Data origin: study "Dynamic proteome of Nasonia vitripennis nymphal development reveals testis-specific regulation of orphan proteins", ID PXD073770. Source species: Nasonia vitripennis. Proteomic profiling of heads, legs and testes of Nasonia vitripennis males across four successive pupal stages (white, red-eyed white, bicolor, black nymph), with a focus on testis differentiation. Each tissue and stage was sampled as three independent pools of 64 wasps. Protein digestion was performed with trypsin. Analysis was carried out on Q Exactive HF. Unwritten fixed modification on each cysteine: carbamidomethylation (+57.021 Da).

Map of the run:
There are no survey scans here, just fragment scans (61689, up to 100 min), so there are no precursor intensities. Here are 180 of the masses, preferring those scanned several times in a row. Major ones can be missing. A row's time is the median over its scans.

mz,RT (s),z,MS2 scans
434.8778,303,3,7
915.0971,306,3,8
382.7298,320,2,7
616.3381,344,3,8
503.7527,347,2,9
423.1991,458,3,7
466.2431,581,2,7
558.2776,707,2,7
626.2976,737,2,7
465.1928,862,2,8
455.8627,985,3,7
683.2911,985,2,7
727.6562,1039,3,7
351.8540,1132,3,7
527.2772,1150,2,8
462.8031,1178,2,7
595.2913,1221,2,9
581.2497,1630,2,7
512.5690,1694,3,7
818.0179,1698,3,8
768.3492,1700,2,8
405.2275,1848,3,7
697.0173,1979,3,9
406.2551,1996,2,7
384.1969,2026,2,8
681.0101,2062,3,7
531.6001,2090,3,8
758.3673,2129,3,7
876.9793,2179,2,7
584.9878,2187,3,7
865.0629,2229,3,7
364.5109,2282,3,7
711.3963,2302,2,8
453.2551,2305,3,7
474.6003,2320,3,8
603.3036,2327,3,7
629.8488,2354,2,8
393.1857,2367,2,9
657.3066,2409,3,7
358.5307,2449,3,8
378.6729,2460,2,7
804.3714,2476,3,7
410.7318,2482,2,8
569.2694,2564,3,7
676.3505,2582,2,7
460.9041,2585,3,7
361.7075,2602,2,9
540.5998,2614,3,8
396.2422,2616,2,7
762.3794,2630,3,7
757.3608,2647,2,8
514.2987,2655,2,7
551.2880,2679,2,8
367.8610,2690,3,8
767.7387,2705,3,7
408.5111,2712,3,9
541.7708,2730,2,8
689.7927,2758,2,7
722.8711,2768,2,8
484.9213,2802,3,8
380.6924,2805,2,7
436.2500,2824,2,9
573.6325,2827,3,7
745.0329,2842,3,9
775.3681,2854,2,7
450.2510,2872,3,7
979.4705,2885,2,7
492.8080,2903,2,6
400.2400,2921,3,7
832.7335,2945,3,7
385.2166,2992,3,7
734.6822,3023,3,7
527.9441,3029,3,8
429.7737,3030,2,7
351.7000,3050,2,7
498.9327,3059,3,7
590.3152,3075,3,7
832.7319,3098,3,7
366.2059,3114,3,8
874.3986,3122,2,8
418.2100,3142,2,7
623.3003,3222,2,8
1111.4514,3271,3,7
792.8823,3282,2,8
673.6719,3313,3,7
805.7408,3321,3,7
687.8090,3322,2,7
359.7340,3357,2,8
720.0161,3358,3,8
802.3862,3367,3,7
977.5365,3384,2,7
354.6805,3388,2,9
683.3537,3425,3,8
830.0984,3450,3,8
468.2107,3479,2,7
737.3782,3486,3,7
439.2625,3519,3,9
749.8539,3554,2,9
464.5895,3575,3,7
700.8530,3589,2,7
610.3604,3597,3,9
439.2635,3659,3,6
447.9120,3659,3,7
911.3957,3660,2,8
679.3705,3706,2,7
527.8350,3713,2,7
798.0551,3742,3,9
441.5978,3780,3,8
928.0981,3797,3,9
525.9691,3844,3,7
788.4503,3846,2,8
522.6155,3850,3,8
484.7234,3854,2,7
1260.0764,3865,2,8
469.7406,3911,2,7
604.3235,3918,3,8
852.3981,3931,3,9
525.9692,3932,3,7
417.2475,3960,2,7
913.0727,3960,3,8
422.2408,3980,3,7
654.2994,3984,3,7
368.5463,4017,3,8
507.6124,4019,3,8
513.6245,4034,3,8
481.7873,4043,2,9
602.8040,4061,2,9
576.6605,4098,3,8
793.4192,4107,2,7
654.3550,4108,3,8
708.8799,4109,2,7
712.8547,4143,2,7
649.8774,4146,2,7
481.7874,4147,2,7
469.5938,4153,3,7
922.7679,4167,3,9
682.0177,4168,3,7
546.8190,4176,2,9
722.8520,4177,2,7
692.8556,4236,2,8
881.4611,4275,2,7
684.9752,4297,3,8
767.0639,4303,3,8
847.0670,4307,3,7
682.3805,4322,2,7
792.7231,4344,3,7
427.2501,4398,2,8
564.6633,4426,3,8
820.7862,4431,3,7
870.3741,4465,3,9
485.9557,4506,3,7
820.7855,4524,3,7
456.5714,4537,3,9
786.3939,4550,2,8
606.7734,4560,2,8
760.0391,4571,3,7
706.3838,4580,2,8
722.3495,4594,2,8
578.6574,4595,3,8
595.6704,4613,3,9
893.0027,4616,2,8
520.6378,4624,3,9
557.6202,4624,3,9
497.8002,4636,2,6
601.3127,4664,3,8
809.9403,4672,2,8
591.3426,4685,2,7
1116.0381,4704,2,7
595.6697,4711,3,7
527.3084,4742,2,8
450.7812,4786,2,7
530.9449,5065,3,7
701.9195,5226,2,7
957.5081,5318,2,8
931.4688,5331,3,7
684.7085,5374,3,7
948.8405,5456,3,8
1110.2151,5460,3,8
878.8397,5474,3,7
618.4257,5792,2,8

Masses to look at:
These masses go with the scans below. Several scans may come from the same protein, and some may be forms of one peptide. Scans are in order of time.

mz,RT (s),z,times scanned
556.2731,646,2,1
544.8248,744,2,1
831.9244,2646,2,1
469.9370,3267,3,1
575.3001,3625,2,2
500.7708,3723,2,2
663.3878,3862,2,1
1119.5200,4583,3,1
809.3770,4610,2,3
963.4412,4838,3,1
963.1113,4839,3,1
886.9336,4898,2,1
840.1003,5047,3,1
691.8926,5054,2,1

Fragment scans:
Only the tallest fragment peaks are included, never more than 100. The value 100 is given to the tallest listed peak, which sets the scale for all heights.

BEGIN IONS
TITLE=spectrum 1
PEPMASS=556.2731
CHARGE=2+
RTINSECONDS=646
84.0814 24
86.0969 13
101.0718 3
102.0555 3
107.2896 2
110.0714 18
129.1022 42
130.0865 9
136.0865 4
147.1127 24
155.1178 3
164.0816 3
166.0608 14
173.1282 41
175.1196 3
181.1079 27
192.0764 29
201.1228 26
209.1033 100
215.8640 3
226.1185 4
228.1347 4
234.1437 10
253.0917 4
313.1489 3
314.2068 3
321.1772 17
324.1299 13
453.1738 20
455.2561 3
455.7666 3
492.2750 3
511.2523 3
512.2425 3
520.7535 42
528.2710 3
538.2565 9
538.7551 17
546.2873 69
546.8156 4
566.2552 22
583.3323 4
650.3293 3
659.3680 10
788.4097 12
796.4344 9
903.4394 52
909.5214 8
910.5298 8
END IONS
Likeliest peptide: AHDEIPQSSK
Probability correct: 0.99
Peak identities: 84.0814 is imm(K-17) | 86.0969 is imm(L/I) | 101.0718 is imm(Q) | 102.0555 is imm(E) | 110.0714 is imm(H) | 129.1022 is y(1)-18 | 130.0865 is y(1)-17 | 147.1127 is y(1) | 181.1079 is a(2) | 209.1033 is b(2) | 226.1185 is PQ internal | 234.1437 is y(2) | 253.0917 is HD internal | 313.1489 is PQS internal | 321.1772 is y(3) | 324.1299 is b(3) | 453.1738 is b(4) | 512.2425 is y(9)-17^2 | 520.7535 is y(9)^2 | 528.2710 is y(5)-18 | 546.2873 is y(5) | 566.2552 is b(5) | 659.3680 is y(6) | 788.4097 is y(7) | 903.4394 is y(8)

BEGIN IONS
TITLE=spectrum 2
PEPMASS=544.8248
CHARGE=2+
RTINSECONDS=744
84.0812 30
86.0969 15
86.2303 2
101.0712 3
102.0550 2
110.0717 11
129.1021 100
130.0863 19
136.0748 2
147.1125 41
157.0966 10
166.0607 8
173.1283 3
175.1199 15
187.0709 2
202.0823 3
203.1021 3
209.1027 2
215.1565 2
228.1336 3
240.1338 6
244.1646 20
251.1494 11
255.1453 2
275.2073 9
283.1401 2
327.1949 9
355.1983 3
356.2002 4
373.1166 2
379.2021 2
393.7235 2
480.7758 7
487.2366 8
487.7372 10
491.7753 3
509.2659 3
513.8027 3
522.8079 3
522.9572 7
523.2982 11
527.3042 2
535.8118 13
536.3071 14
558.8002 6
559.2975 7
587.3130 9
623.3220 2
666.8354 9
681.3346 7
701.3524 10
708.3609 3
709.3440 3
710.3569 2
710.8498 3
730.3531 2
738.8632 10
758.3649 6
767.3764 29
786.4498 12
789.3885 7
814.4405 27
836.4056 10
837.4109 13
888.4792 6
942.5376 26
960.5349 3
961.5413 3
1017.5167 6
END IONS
Likeliest peptide: TTLRDNLKK
Probability correct: 0.98
Peak identities: 84.0812 is imm(K-17) | 86.0969 is imm(L/I) | 129.1021 is y(1)-18 | 130.0863 is y(1)-17 | 147.1125 is y(1) | 203.1021 is b(2) | 228.1336 is b(4)-17^2 | 275.2073 is y(2) | 536.3071 is parent-17^2 | 587.3130 is b(5) | 701.3524 is b(6) | 786.4498 is a(7) | 814.4405 is b(7) | 942.5376 is b(8)

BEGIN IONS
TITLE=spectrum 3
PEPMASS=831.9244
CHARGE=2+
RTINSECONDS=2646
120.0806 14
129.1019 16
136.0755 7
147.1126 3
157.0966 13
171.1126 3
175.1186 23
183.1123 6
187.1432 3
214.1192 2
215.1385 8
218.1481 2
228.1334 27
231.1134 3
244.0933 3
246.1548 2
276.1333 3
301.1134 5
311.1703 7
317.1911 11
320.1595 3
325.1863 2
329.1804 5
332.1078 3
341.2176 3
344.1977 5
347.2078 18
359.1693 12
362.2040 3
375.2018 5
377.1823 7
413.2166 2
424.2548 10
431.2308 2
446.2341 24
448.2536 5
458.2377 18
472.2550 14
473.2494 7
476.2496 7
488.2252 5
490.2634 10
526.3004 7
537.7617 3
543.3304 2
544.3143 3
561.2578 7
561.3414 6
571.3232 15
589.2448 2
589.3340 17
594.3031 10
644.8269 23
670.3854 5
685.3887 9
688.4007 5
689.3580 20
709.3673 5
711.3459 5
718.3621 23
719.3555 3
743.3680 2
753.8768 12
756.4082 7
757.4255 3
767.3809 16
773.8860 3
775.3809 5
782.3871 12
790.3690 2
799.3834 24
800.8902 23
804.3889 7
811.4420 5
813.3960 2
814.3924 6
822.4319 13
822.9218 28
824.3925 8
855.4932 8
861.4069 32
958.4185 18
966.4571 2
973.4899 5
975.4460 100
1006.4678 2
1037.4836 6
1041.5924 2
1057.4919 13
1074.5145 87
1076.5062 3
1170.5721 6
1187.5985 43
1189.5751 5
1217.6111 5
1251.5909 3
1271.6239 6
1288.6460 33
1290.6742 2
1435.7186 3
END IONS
Likeliest peptide: VGAFTLVNGDKDEAAR
Probability correct: 0.99
Peak identities: 120.0806 is imm(F) | 129.1019 is a(2) | 157.0966 is b(2) | 175.1186 is y(1) | 187.1432 is TL-28 internal | 214.1192 is VN internal | 215.1385 is TL internal | 228.1334 is b(3) | 246.1548 is y(2) | 276.1333 is GAF internal | 317.1911 is y(3) | 320.1595 is AFT internal | 344.1977 is FTL-18 internal | 347.2078 is a(4) | 362.2040 is FTL internal | 375.2018 is b(4) | 377.1823 is GAFT internal | 446.2341 is y(4) | 448.2536 is a(5) | 458.2377 is b(5)-18 | 476.2496 is b(5) | 488.2252 is y(9)^2 | 537.7617 is y(10)^2 | 561.2578 is y(5) | 561.3414 is a(6) | 571.3232 is b(6)-18 | 589.3340 is b(6) | 594.3031 is y(11)^2 | 644.8269 is y(12)^2 | 670.3854 is b(7)-18 | 688.4007 is b(7) | 689.3580 is y(6) | 718.3621 is y(13)^2 | 753.8768 is y(14)^2 | 782.3871 is y(15)^2 | 804.3889 is y(7) | 822.9218 is parent-18^2 | 861.4069 is y(8) | 958.4185 is y(9)-17 | 975.4460 is y(9) | 1057.4919 is y(10)-17 | 1074.5145 is y(10) | 1170.5721 is y(11)-17 | 1187.5985 is y(11) | 1217.6111 is b(12) | 1271.6239 is y(12)-17 | 1288.6460 is y(12) | 1435.7186 is y(13)

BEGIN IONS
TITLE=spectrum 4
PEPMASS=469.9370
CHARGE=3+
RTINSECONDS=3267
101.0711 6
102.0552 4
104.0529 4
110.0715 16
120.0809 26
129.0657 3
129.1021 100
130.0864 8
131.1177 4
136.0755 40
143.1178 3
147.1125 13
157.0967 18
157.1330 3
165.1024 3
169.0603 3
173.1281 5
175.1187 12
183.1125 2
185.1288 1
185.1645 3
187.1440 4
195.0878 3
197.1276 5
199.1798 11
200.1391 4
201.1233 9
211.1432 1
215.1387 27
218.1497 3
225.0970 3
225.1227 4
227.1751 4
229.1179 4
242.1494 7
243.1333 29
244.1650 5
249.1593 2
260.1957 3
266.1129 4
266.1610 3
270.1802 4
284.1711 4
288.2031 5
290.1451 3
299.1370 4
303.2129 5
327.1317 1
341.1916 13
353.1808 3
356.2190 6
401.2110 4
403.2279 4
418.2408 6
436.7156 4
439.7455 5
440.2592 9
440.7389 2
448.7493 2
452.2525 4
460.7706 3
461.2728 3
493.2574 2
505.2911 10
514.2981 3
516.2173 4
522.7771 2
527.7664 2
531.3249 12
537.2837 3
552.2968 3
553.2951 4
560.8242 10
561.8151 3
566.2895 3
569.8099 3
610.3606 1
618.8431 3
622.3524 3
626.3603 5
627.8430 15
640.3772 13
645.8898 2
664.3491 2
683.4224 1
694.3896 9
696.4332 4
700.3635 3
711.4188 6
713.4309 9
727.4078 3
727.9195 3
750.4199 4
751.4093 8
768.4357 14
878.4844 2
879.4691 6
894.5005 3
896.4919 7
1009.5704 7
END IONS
Likeliest peptide: GVLELQQSLVGHK
Probability correct: 0.99
Peak identities: 101.0711 is imm(Q) | 102.0552 is imm(E) | 110.0715 is imm(H) | 129.1021 is a(2) | 130.0864 is y(1)-17 | 147.1125 is y(1) | 157.0967 is b(2) | 266.1610 is y(2)-18 | 270.1802 is b(3) | 284.1711 is y(2) | 341.1916 is y(3) | 356.2190 is LEL internal | 439.7455 is y(8)-18^2 | 440.2592 is y(4) | 448.7493 is y(8)^2 | 505.2911 is y(9)^2 | 569.8099 is y(10)^2 | 622.3524 is b(6)-18 | 626.3603 is y(11)^2 | 878.4844 is y(8)-18 | 879.4691 is y(8)-17 | 896.4919 is y(8) | 1009.5704 is y(9)

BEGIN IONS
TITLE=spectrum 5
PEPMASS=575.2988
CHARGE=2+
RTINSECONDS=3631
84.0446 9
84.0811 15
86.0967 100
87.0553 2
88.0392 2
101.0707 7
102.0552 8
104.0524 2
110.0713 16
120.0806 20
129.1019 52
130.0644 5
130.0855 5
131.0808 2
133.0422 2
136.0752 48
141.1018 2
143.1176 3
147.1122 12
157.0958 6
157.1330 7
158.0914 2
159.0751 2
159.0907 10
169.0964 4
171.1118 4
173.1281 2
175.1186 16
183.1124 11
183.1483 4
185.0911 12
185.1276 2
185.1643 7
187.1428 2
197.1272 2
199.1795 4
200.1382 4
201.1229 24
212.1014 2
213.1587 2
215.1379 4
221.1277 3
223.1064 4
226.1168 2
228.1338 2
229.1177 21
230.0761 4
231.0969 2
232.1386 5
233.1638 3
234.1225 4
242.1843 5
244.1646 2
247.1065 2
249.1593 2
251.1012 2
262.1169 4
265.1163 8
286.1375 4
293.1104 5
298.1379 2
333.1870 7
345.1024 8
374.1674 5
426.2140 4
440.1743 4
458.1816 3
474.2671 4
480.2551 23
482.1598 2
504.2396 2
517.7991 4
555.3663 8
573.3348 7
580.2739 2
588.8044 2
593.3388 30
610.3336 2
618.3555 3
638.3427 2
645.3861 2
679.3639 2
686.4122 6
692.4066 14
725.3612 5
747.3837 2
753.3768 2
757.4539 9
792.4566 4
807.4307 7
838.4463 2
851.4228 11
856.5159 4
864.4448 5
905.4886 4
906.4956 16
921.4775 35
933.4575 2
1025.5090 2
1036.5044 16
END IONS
Likeliest peptide: LDGGDVLFTGR
Probability correct: 0.99
Peak identities: 86.0967 is imm(L/I) | 88.0392 is imm(D) | 120.0806 is imm(F) | 131.0808 is TG-28 internal | 158.0914 is y(1)-17 | 159.0751 is TG internal | 175.1186 is y(1) | 185.1643 is VL-28 internal | 201.1229 is a(2) | 213.1587 is VL internal | 229.1177 is b(2) | 230.0761 is DGG internal | 232.1386 is y(2) | 286.1375 is b(3) | 333.1870 is y(3) | 345.1024 is DGGD internal | 440.1743 is b(5)-18 | 458.1816 is b(5) | 480.2551 is y(4) | 593.3388 is y(5) | 692.4066 is y(6) | 807.4307 is y(7) | 864.4448 is y(8) | 921.4775 is y(9) | 1036.5044 is y(10)

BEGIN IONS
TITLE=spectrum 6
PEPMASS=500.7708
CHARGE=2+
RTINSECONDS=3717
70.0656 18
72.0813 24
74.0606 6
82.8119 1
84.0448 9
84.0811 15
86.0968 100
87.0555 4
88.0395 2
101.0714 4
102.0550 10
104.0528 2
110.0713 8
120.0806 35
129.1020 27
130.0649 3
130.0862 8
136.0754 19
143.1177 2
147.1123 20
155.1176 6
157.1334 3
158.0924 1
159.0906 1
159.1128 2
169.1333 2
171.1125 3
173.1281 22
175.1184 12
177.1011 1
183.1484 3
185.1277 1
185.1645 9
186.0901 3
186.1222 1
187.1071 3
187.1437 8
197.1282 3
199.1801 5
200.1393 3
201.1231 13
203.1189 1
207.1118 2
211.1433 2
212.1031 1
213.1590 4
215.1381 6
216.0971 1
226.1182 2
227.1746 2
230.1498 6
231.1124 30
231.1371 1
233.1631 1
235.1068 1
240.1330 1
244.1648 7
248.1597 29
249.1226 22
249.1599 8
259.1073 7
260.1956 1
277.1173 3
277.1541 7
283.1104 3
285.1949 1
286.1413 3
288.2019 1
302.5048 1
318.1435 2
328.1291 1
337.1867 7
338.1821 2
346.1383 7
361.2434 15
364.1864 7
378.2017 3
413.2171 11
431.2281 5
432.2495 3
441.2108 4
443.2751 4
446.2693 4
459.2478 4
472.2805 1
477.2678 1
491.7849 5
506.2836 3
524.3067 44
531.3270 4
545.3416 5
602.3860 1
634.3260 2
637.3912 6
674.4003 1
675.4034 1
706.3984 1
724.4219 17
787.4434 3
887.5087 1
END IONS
Likeliest peptide: EFSIYLTK
Probability correct: 0.99
Peak identities: 74.0606 is imm(T) | 84.0448 is imm(E-18) | 84.0811 is imm(K-17) | 86.0968 is imm(L/I) | 102.0550 is a(1) | 120.0806 is imm(F) | 129.1020 is y(1)-18 | 130.0862 is y(1)-17 | 136.0754 is imm(Y) | 147.1123 is y(1) | 173.1281 is SI-28 internal | 187.1437 is LT-28 internal | 197.1282 is LT-18 internal | 201.1231 is SI internal | 207.1118 is FS-28 internal | 215.1381 is LT internal | 230.1498 is y(2)-18 | 235.1068 is FS internal | 248.1597 is y(2) | 249.1226 is a(2) | 249.1599 is IY-28 internal | 259.1073 is b(2)-18 | 277.1173 is b(2) | 277.1541 is IY internal | 346.1383 is b(3)-18 | 361.2434 is y(3) | 364.1864 is SIY internal | 378.2017 is YLT internal | 477.2678 is SIYL internal | 524.3067 is y(4) | 637.3912 is y(5) | 724.4219 is y(6)

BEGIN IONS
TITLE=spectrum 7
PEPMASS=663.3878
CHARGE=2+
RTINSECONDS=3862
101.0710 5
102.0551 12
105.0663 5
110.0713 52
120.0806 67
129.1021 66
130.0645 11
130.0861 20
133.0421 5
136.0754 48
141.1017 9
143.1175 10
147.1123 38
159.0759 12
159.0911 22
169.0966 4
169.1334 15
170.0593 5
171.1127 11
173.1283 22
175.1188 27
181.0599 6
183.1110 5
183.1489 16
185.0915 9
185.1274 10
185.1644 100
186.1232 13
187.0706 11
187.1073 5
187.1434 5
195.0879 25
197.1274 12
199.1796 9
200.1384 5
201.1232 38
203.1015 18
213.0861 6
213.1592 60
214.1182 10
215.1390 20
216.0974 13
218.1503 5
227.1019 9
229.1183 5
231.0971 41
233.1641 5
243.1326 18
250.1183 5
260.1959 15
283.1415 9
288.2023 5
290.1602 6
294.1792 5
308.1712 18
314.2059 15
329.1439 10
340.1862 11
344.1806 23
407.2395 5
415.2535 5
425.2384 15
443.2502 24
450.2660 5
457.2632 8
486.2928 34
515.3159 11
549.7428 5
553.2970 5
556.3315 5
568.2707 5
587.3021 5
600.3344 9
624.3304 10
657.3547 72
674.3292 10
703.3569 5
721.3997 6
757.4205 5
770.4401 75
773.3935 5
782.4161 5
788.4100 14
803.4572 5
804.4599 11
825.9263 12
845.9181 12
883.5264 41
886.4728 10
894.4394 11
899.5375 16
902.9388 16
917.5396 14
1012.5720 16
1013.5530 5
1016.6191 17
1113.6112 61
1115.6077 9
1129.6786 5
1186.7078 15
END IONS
Likeliest peptide: IVTEILGNPELK
Probability correct: 0.99
Peak identities: 102.0551 is imm(E) | 129.1021 is y(1)-18 | 130.0861 is y(1)-17 | 147.1123 is y(1) | 185.1644 is a(2) | 213.1592 is b(2) | 260.1959 is y(2) | 314.2059 is b(3) | 340.1862 is PEL internal | 344.1806 is TEI internal | 415.2535 is a(4) | 425.2384 is b(4)-18 | 443.2502 is b(4) | 457.2632 is TEIL internal | 486.2928 is y(4) | 556.3315 is b(5) | 600.3344 is y(5) | 657.3547 is y(6) | 770.4401 is y(7) | 883.5264 is y(8) | 1012.5720 is y(9) | 1113.6112 is y(10)

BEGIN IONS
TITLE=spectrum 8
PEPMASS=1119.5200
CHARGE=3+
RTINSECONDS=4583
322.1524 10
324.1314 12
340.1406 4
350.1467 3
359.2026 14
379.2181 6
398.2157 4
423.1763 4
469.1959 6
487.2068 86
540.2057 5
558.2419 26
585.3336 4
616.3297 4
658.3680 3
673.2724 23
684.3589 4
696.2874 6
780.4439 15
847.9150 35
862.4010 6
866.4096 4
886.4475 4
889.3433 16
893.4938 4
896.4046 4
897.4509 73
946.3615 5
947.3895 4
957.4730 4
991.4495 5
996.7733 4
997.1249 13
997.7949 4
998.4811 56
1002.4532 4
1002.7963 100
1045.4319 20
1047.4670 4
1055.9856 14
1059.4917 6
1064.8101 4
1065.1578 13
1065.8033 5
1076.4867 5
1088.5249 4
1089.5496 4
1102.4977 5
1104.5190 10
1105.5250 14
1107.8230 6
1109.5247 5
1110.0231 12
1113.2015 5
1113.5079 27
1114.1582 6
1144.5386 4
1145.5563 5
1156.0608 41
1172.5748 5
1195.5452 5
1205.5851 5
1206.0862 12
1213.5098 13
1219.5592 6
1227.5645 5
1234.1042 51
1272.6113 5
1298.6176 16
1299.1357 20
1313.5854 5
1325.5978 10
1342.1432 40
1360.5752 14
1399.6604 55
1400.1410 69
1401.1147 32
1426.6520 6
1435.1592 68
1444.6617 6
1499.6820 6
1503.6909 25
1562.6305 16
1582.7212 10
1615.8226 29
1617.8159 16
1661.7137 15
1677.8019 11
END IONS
Likeliest peptide: YWHADSEGVTVDSDVPACGFYLELREPSR selected as M+1
Probability correct: 0.99
Peak identities: 322.1524 is a(2) | 324.1314 is HAD internal | 350.1467 is b(2) | 359.2026 is y(3) | 379.2181 is y(6)^2 | 469.1959 is b(3)-18 | 487.2068 is b(3) | 558.2419 is b(4) | 673.2724 is b(5) | 847.9150 is y(14)^2 | 889.3433 is b(7) | 897.4509 is y(15)^2 | 946.3615 is b(8) | 998.4811 is y(17)^2 | 1002.7963 is y(27)^3 | 1045.4319 is b(9) | 1055.9856 is y(18)^2 | 1105.5250 is y(19)^2 | 1113.5079 is parent-17^3 | 1156.0608 is y(20)^2 | 1205.5851 is y(21)^2 | 1206.0862 is y(21)^2 iso1 | 1234.1042 is y(22)^2 | 1298.6176 is y(23)^2 | 1342.1432 is y(24)^2 | 1360.5752 is b(12) | 1399.6604 is y(25)^2 | 1426.6520 is y(26)-17^2 | 1435.1592 is y(26)^2 | 1503.6909 is y(27)^2 | 1562.6305 is b(14) | 1661.7137 is b(15) | 1677.8019 is y(14)-17

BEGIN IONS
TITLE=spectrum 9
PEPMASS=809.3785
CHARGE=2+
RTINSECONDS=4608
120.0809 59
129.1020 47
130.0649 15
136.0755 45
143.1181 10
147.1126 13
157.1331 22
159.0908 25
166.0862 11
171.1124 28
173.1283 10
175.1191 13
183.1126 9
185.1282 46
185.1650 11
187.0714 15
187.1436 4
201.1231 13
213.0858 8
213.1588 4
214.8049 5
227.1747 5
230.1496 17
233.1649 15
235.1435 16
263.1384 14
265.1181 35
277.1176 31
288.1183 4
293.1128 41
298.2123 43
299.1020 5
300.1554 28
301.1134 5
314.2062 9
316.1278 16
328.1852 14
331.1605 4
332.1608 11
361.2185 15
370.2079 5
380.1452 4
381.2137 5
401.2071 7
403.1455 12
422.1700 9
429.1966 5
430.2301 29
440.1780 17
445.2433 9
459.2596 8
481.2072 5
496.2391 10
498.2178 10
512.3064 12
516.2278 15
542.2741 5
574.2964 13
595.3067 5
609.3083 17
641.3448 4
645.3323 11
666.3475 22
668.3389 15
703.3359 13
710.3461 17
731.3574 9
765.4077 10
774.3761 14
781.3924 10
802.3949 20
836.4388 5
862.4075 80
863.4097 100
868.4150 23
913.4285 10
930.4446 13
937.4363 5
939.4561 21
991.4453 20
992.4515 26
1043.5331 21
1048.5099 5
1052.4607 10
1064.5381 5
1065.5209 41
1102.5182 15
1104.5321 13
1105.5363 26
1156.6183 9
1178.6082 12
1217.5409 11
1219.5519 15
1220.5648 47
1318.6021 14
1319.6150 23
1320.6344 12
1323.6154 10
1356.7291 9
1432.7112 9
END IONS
Likeliest peptide: LGETDYASATKWEF
Probability correct: 0.99
Peak identities: 120.0809 is imm(F) | 136.0755 is imm(Y) | 143.1181 is a(2) | 159.0908 is imm(W) | 166.0862 is y(1) | 171.1124 is b(2) | 277.1176 is y(2)-18 | 288.1183 is GET internal | 300.1554 is b(3) | 331.1605 is ASAT internal | 380.1452 is TDY internal | 401.2071 is b(4) | 403.1455 is GETD internal | 481.2072 is y(3) | 498.2178 is b(5)-18 | 516.2278 is b(5) | 609.3083 is y(4) | 710.3461 is y(5) | 781.3924 is y(6) | 868.4150 is y(7) | 939.4561 is y(8) | 991.4453 is b(10)-18 | 1102.5182 is y(9) | 1217.5409 is y(10) | 1318.6021 is y(11) | 1323.6154 is b(12)
Another precursor seems to contribute: YVSLLLQAATEPDAK (2+), giving 147.1126 is y(1) | 263.1384 is b(2) | 430.2301 is y(4) | 731.3574 is y(7) | 802.3949 is y(8) | 930.4446 is y(9) | 1043.5331 is y(10) | 1156.6183 is y(11) | 1356.7291 is y(13)

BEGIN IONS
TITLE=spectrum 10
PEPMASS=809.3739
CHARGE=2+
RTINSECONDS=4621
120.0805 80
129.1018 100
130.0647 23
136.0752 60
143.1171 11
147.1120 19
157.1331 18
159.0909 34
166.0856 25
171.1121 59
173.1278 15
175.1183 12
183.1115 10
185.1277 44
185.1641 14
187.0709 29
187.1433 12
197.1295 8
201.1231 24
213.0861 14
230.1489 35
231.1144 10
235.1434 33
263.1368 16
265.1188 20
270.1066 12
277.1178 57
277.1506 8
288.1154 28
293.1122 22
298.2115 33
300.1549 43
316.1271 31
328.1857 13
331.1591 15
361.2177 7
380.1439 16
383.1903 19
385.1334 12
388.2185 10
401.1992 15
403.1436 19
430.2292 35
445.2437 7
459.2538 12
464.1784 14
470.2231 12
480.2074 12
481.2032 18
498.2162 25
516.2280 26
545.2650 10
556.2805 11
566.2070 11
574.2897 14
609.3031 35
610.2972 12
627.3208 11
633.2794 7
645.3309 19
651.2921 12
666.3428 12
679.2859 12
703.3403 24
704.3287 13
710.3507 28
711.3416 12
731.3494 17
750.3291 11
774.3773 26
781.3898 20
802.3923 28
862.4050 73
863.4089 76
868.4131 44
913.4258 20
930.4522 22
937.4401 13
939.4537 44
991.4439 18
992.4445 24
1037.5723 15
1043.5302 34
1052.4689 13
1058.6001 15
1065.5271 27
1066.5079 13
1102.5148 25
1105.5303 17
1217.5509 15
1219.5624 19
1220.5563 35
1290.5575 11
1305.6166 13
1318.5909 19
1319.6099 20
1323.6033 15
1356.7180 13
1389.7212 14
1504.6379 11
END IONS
The same precursor as scan 9 and at about the same time. Recurring here: that scan's y(4), y(5), y(6), y(7), y(8), y(9), y(10) and y(11).
Likeliest peptide: LGETDYASATKWEF
Probability correct: 0.99
Peak identities: 120.0805 is imm(F) | 136.0752 is imm(Y) | 143.1171 is a(2) | 159.0909 is imm(W) | 166.0856 is y(1) | 171.1121 is b(2) | 270.1066 is GET-18 internal | 277.1178 is y(2)-18 | 288.1154 is GET internal | 300.1549 is b(3) | 331.1591 is ASAT internal | 380.1439 is TDY internal | 383.1903 is b(4)-18 | 388.2185 is SATK internal | 401.1992 is b(4) | 403.1436 is GETD internal | 470.2231 is y(8)^2 | 481.2032 is y(3) | 498.2162 is b(5)-18 | 516.2280 is b(5) | 609.3031 is y(4) | 651.2921 is y(11)-17^2 | 679.2859 is b(6) | 710.3507 is y(5) | 750.3291 is b(7) | 781.3898 is y(6) | 868.4131 is y(7) | 939.4537 is y(8) | 991.4439 is b(10)-18 | 1102.5148 is y(9) | 1217.5509 is y(10) | 1305.6166 is b(12)-18 | 1318.5909 is y(11) | 1323.6033 is b(12) | 1504.6379 is y(13)
Another precursor seems to contribute: YVSLLLQAATEPDAK (2+), giving 147.1120 is y(1) | 263.1368 is b(2) | 430.2292 is y(4) | 731.3494 is y(7) | 802.3923 is y(8) | 930.4522 is y(9) | 1043.5302 is y(10)

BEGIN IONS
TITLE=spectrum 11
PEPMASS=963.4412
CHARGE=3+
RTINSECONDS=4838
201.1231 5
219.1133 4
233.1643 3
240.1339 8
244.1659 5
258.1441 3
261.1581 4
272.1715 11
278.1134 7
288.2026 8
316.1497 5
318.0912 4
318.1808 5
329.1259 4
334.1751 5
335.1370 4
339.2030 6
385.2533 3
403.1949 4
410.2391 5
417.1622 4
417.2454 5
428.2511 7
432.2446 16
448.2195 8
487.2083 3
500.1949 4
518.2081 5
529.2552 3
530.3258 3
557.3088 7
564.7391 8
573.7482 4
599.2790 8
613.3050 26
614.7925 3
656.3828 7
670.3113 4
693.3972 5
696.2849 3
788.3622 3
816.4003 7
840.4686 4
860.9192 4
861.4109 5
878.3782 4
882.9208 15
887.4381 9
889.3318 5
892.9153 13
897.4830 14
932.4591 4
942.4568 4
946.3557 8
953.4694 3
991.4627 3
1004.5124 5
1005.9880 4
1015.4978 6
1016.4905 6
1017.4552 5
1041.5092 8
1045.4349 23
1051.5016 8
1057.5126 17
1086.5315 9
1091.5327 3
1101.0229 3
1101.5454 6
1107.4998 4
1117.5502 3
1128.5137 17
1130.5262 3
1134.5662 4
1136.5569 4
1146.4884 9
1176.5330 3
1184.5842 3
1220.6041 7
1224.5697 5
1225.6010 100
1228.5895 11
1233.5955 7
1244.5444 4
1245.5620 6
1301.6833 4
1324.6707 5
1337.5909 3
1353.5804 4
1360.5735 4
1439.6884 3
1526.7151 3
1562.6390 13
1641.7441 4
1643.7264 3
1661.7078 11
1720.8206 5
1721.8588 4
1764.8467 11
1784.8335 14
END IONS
Likeliest peptide: YWHADSEGVTVDSDVPACGFYLELR selected as M+2
Probability correct: 0.99
Peak identities: 201.1231 is VT internal | 240.1339 is GVT-18 internal | 258.1441 is GVT internal | 288.2026 is y(2) | 316.1497 is TVD internal | 318.0912 is DSD internal | 329.1259 is PAC internal | 417.1622 is VDSD internal | 417.2454 is y(3) | 487.2083 is b(3) | 529.2552 is y(8)^2 | 530.3258 is y(4) | 564.7391 is b(10)-18^2 | 573.7482 is b(10)^2 | 613.3050 is y(10)^2 | 693.3972 is y(5) | 696.2849 is PACGFY internal | 840.4686 is y(6) | 889.3318 is b(7) | 897.4830 is y(7) | 946.3557 is b(8) | 1045.4349 is b(9) | 1057.5126 is y(8) | 1146.4884 is b(10) | 1225.6010 is y(10) | 1245.5620 is b(11) | 1324.6707 is y(11) | 1360.5735 is b(12) | 1439.6884 is y(12) | 1526.7151 is y(13) | 1562.6390 is b(14) | 1641.7441 is y(14) | 1643.7264 is b(15)-18 | 1661.7078 is b(15)

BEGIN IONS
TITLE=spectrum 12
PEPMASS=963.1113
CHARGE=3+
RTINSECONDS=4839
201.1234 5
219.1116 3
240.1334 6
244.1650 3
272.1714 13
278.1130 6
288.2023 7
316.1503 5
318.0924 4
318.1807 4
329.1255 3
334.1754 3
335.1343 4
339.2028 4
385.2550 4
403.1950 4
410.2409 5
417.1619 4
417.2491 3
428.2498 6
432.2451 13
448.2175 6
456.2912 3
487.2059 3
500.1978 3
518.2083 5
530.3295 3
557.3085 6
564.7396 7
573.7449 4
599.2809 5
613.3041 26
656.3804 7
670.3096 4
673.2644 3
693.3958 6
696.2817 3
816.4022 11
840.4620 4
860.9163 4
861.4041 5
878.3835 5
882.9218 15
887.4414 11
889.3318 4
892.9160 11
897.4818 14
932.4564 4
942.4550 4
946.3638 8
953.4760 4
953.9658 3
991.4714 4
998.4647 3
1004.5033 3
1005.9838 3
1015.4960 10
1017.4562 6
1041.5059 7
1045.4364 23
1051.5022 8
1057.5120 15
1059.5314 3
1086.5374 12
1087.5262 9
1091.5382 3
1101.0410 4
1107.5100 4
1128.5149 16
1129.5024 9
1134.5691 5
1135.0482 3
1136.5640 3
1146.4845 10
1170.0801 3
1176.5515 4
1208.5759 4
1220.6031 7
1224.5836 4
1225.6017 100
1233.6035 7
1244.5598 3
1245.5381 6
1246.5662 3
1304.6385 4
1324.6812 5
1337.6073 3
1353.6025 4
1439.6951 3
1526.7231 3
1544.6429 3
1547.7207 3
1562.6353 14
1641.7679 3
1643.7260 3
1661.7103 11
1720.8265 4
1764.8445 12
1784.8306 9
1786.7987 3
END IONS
Likeliest peptide: YWHADSEGVTVDSDVPACGFYLELR selected as M+1
Probability correct: 0.99
Peak identities: 201.1234 is VT internal | 288.2023 is y(2) | 316.1503 is TVD internal | 318.0924 is DSD internal | 329.1255 is PAC internal | 417.1619 is VDSD internal | 417.2491 is y(3) | 487.2059 is b(3) | 530.3295 is y(4) | 564.7396 is b(10)-18^2 | 573.7449 is b(10)^2 | 613.3041 is y(10)^2 | 673.2644 is b(5) | 693.3958 is y(5) | 696.2817 is PACGFY internal | 840.4620 is y(6) | 889.3318 is b(7) | 897.4818 is y(7) | 946.3638 is b(8) | 1045.4364 is b(9) | 1057.5120 is y(8) | 1107.5100 is y(20)^2 | 1146.4845 is b(10) | 1208.5759 is y(10)-17 | 1225.6017 is y(10) | 1245.5381 is b(11) | 1324.6812 is y(11) | 1353.6025 is y(24)-17^2 | 1439.6951 is y(12) | 1526.7231 is y(13) | 1544.6429 is b(14)-18 | 1562.6353 is b(14) | 1641.7679 is y(14) | 1661.7103 is b(15)

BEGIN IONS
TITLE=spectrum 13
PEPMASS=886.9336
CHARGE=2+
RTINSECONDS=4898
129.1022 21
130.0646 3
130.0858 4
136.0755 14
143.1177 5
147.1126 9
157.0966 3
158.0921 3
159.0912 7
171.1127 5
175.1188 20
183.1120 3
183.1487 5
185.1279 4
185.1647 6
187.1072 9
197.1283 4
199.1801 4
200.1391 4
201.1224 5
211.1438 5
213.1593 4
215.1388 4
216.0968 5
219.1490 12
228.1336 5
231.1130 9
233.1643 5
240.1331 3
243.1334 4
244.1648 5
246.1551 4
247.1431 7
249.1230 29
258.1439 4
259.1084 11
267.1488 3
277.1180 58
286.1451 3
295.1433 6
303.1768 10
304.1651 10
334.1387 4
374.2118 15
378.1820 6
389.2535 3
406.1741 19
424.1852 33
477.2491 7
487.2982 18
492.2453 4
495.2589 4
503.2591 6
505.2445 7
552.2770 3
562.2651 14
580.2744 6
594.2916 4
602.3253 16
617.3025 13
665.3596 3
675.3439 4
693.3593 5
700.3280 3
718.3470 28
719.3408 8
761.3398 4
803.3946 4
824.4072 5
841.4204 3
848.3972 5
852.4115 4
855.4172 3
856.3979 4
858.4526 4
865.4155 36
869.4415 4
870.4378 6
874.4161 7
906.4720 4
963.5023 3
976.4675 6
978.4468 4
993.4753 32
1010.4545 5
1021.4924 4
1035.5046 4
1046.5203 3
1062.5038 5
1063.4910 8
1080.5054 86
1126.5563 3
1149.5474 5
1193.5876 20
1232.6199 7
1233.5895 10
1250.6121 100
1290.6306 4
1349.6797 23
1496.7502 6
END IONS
Likeliest peptide: EFFVGLSQFTNEAGAR
Probability correct: 0.99
Peak identities: 129.1022 is VG-28 internal | 143.1177 is GL-28 internal | 157.0966 is VG internal | 158.0921 is y(1)-17 | 171.1127 is GL internal | 175.1188 is y(1) | 183.1120 is LS-18 internal | 201.1224 is LS internal | 216.0968 is SQ internal | 219.1490 is FV-28 internal | 240.1331 is GLS-18 internal | 246.1551 is y(2) | 247.1431 is FV internal | 249.1230 is a(2) | 258.1439 is GLS internal | 259.1084 is b(2)-18 | 267.1488 is FF-28 internal | 277.1180 is b(2) | 295.1433 is FF internal | 303.1768 is y(3) | 304.1651 is FVG internal | 374.2118 is y(4) | 406.1741 is b(3)-18 | 424.1852 is b(3) | 503.2591 is y(5) | 505.2445 is b(4)-18 | 552.2770 is a(5) | 562.2651 is b(5)-18 | 580.2744 is b(5) | 617.3025 is y(6) | 675.3439 is y(13)^2 | 693.3593 is b(6) | 718.3470 is y(7) | 848.3972 is y(8)-17 | 865.4155 is y(8) | 993.4753 is y(9) | 1062.5038 is y(10)-18 | 1080.5054 is y(10) | 1193.5876 is y(11) | 1233.5895 is y(12)-17 | 1250.6121 is y(12) | 1349.6797 is y(13) | 1496.7502 is y(14)

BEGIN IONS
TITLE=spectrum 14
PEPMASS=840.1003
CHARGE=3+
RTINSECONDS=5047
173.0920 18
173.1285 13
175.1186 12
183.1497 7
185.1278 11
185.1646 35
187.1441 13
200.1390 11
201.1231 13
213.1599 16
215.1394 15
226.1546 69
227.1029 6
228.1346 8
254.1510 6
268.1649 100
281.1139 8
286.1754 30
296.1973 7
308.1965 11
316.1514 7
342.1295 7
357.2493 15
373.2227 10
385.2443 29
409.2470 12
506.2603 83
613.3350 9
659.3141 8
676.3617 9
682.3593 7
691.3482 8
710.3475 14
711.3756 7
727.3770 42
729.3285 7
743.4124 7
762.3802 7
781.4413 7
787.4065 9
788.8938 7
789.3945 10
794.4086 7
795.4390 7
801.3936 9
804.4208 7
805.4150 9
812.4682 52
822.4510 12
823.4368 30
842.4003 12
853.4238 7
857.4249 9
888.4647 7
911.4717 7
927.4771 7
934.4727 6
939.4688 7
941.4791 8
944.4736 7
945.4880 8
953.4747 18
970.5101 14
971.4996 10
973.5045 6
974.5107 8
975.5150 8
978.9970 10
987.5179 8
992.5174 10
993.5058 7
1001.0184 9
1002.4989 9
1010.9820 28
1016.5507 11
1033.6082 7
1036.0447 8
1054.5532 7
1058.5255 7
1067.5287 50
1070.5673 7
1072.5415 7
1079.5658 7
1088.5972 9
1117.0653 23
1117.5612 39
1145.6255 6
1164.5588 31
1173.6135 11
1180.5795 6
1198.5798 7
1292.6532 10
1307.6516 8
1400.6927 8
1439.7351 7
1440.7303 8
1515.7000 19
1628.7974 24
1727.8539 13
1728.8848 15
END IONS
Likeliest peptide: ATLVIDSLEHFKPEDFGLPKFD
Probability correct: 0.99
Peak identities: 173.0920 is b(2) | 268.1649 is b(3)-18 | 281.1139 is y(2) | 286.1754 is b(3) | 316.1514 is IDS internal | 342.1295 is PED internal | 357.2493 is a(4) | 373.2227 is FKP internal | 385.2443 is b(4) | 506.2603 is y(4) | 676.3617 is y(6) | 788.8938 is y(13)^2 | 789.3945 is y(13)^2 iso1 | 805.4150 is y(7)-18 | 823.4368 is y(7) | 853.4238 is y(14)^2 | 941.4791 is b(17)-18^2 | 944.4736 is y(16)-18^2 | 953.4747 is y(16)^2 | 1010.9820 is y(17)^2 | 1058.5255 is y(18)-18^2 | 1067.5287 is y(18)^2 | 1079.5658 is b(10) | 1117.0653 is y(19)^2 | 1117.5612 is y(19)^2 iso1 | 1164.5588 is y(10) | 1173.6135 is y(20)^2 | 1292.6532 is y(11) | 1439.7351 is y(12) | 1440.7303 is y(12) iso1

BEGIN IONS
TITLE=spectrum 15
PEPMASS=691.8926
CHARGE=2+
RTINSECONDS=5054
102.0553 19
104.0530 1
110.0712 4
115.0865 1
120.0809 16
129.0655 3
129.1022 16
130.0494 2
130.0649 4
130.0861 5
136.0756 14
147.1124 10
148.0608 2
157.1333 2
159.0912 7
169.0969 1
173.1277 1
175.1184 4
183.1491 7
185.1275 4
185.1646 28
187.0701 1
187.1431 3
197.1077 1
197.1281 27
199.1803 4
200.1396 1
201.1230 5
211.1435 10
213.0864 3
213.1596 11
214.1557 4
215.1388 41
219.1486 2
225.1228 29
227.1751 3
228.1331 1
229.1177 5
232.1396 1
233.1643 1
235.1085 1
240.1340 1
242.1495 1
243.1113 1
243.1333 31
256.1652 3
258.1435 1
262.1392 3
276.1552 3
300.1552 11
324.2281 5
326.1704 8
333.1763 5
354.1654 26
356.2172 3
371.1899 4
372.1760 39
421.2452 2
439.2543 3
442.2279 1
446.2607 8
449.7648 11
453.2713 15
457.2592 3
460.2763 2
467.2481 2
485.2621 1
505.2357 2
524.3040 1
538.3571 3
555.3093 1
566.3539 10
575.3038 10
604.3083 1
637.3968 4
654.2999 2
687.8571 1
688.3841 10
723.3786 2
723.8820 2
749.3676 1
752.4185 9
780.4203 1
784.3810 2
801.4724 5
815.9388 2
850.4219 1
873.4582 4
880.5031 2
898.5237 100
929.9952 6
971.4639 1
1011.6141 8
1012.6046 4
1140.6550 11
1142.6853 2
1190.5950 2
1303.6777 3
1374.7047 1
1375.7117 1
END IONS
Likeliest peptide: ELEIPLIEIADK
Probability correct: 0.99
Peak identities: 102.0553 is a(1) | 129.1022 is y(1)-18 | 130.0861 is y(1)-17 | 147.1124 is y(1) | 157.1333 is IA-28 internal | 183.1491 is IP-28 internal | 185.1275 is IA internal | 187.0701 is AD internal | 199.1803 is LI-28 internal | 211.1435 is IP internal | 215.1388 is a(2) | 225.1228 is b(2)-18 | 227.1751 is LI internal | 243.1333 is b(2) | 262.1392 is y(2) | 300.1552 is IAD internal | 324.2281 is IPL internal | 333.1763 is y(3) | 354.1654 is b(3)-18 | 356.2172 is LEI internal | 372.1760 is b(3) | 446.2607 is y(4) | 449.7648 is y(8)^2 | 453.2713 is LEIP internal | 467.2481 is b(4)-18 | 485.2621 is b(4) | 566.3539 is PLIEI internal | 575.3038 is y(5) | 688.3841 is y(6) | 801.4724 is y(7) | 898.5237 is y(8) | 1011.6141 is y(9) | 1140.6550 is y(10)

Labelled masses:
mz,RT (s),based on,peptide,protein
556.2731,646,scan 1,AHDEIPQSSK,Dimethylargininase (A0A7M7LL68)
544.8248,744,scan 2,TTLRDNLKK,Aspartate aminotransferase (A0A7M7QNV9)
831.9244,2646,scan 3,VGAFTLVNGDKDEAAR,Aspartate aminotransferase (A0A7M7QNV9)
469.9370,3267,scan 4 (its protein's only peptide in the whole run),GVLELQQSLVGHK,Probable cytosolic iron-sulfur protein assembly protein Ciao1 (A0A7M7HA95) (rests on one peptide)
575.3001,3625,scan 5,LDGGDVLFTGR,Dimethylargininase (A0A7M7LL68)
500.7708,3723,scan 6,EFSIYLTK,Aspartate aminotransferase (A0A7M7QNV9)
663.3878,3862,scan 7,IVTEILGNPELK,Aspartate aminotransferase (A0A7M7QNV9)
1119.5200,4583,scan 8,YWHADSEGVTVDSDVPACGFYLELREPSR selected as M+1,Fascin-like domain-containing protein (A0A7M7G902)
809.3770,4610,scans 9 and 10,LGETDYASATKWEF,Fascin-like domain-containing protein (A0A7M7G902)
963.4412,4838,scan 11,YWHADSEGVTVDSDVPACGFYLELR selected as M+2,Fascin-like domain-containing protein (A0A7M7G902)
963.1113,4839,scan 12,YWHADSEGVTVDSDVPACGFYLELR selected as M+1,Fascin-like domain-containing protein (A0A7M7G902)
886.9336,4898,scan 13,EFFVGLSQFTNEAGAR,Dimethylargininase (A0A7M7LL68)
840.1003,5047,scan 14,ATLVIDSLEHFKPEDFGLPKFD,pseudouridine 5'-phosphatase (A0A7M7GDA1)
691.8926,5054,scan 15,ELEIPLIEIADK,Dimethylargininase (A0A7M7LL68)

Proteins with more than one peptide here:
- Scans 1, 5, 13 and 15: 4 peptides of Dimethylargininase (100116388, A0A7M7LL68). These scans cover residues 96-107, 111-137 and 237-246 of its 287 residues.
- Scans 2, 3, 6 and 7: 4 peptides of Aspartate aminotransferase (A0A7M7QNV9). These scans cover residues 382-397, 420-431, 450-458 and 491-498 of its 524 residues.
- Scans 8, 9, 10, 11 and 12: 3 peptides of Fascin-like domain-containing protein (100120455, A0A7M7G902). These scans cover residues 455-483 and 504-517 of its 517 residues.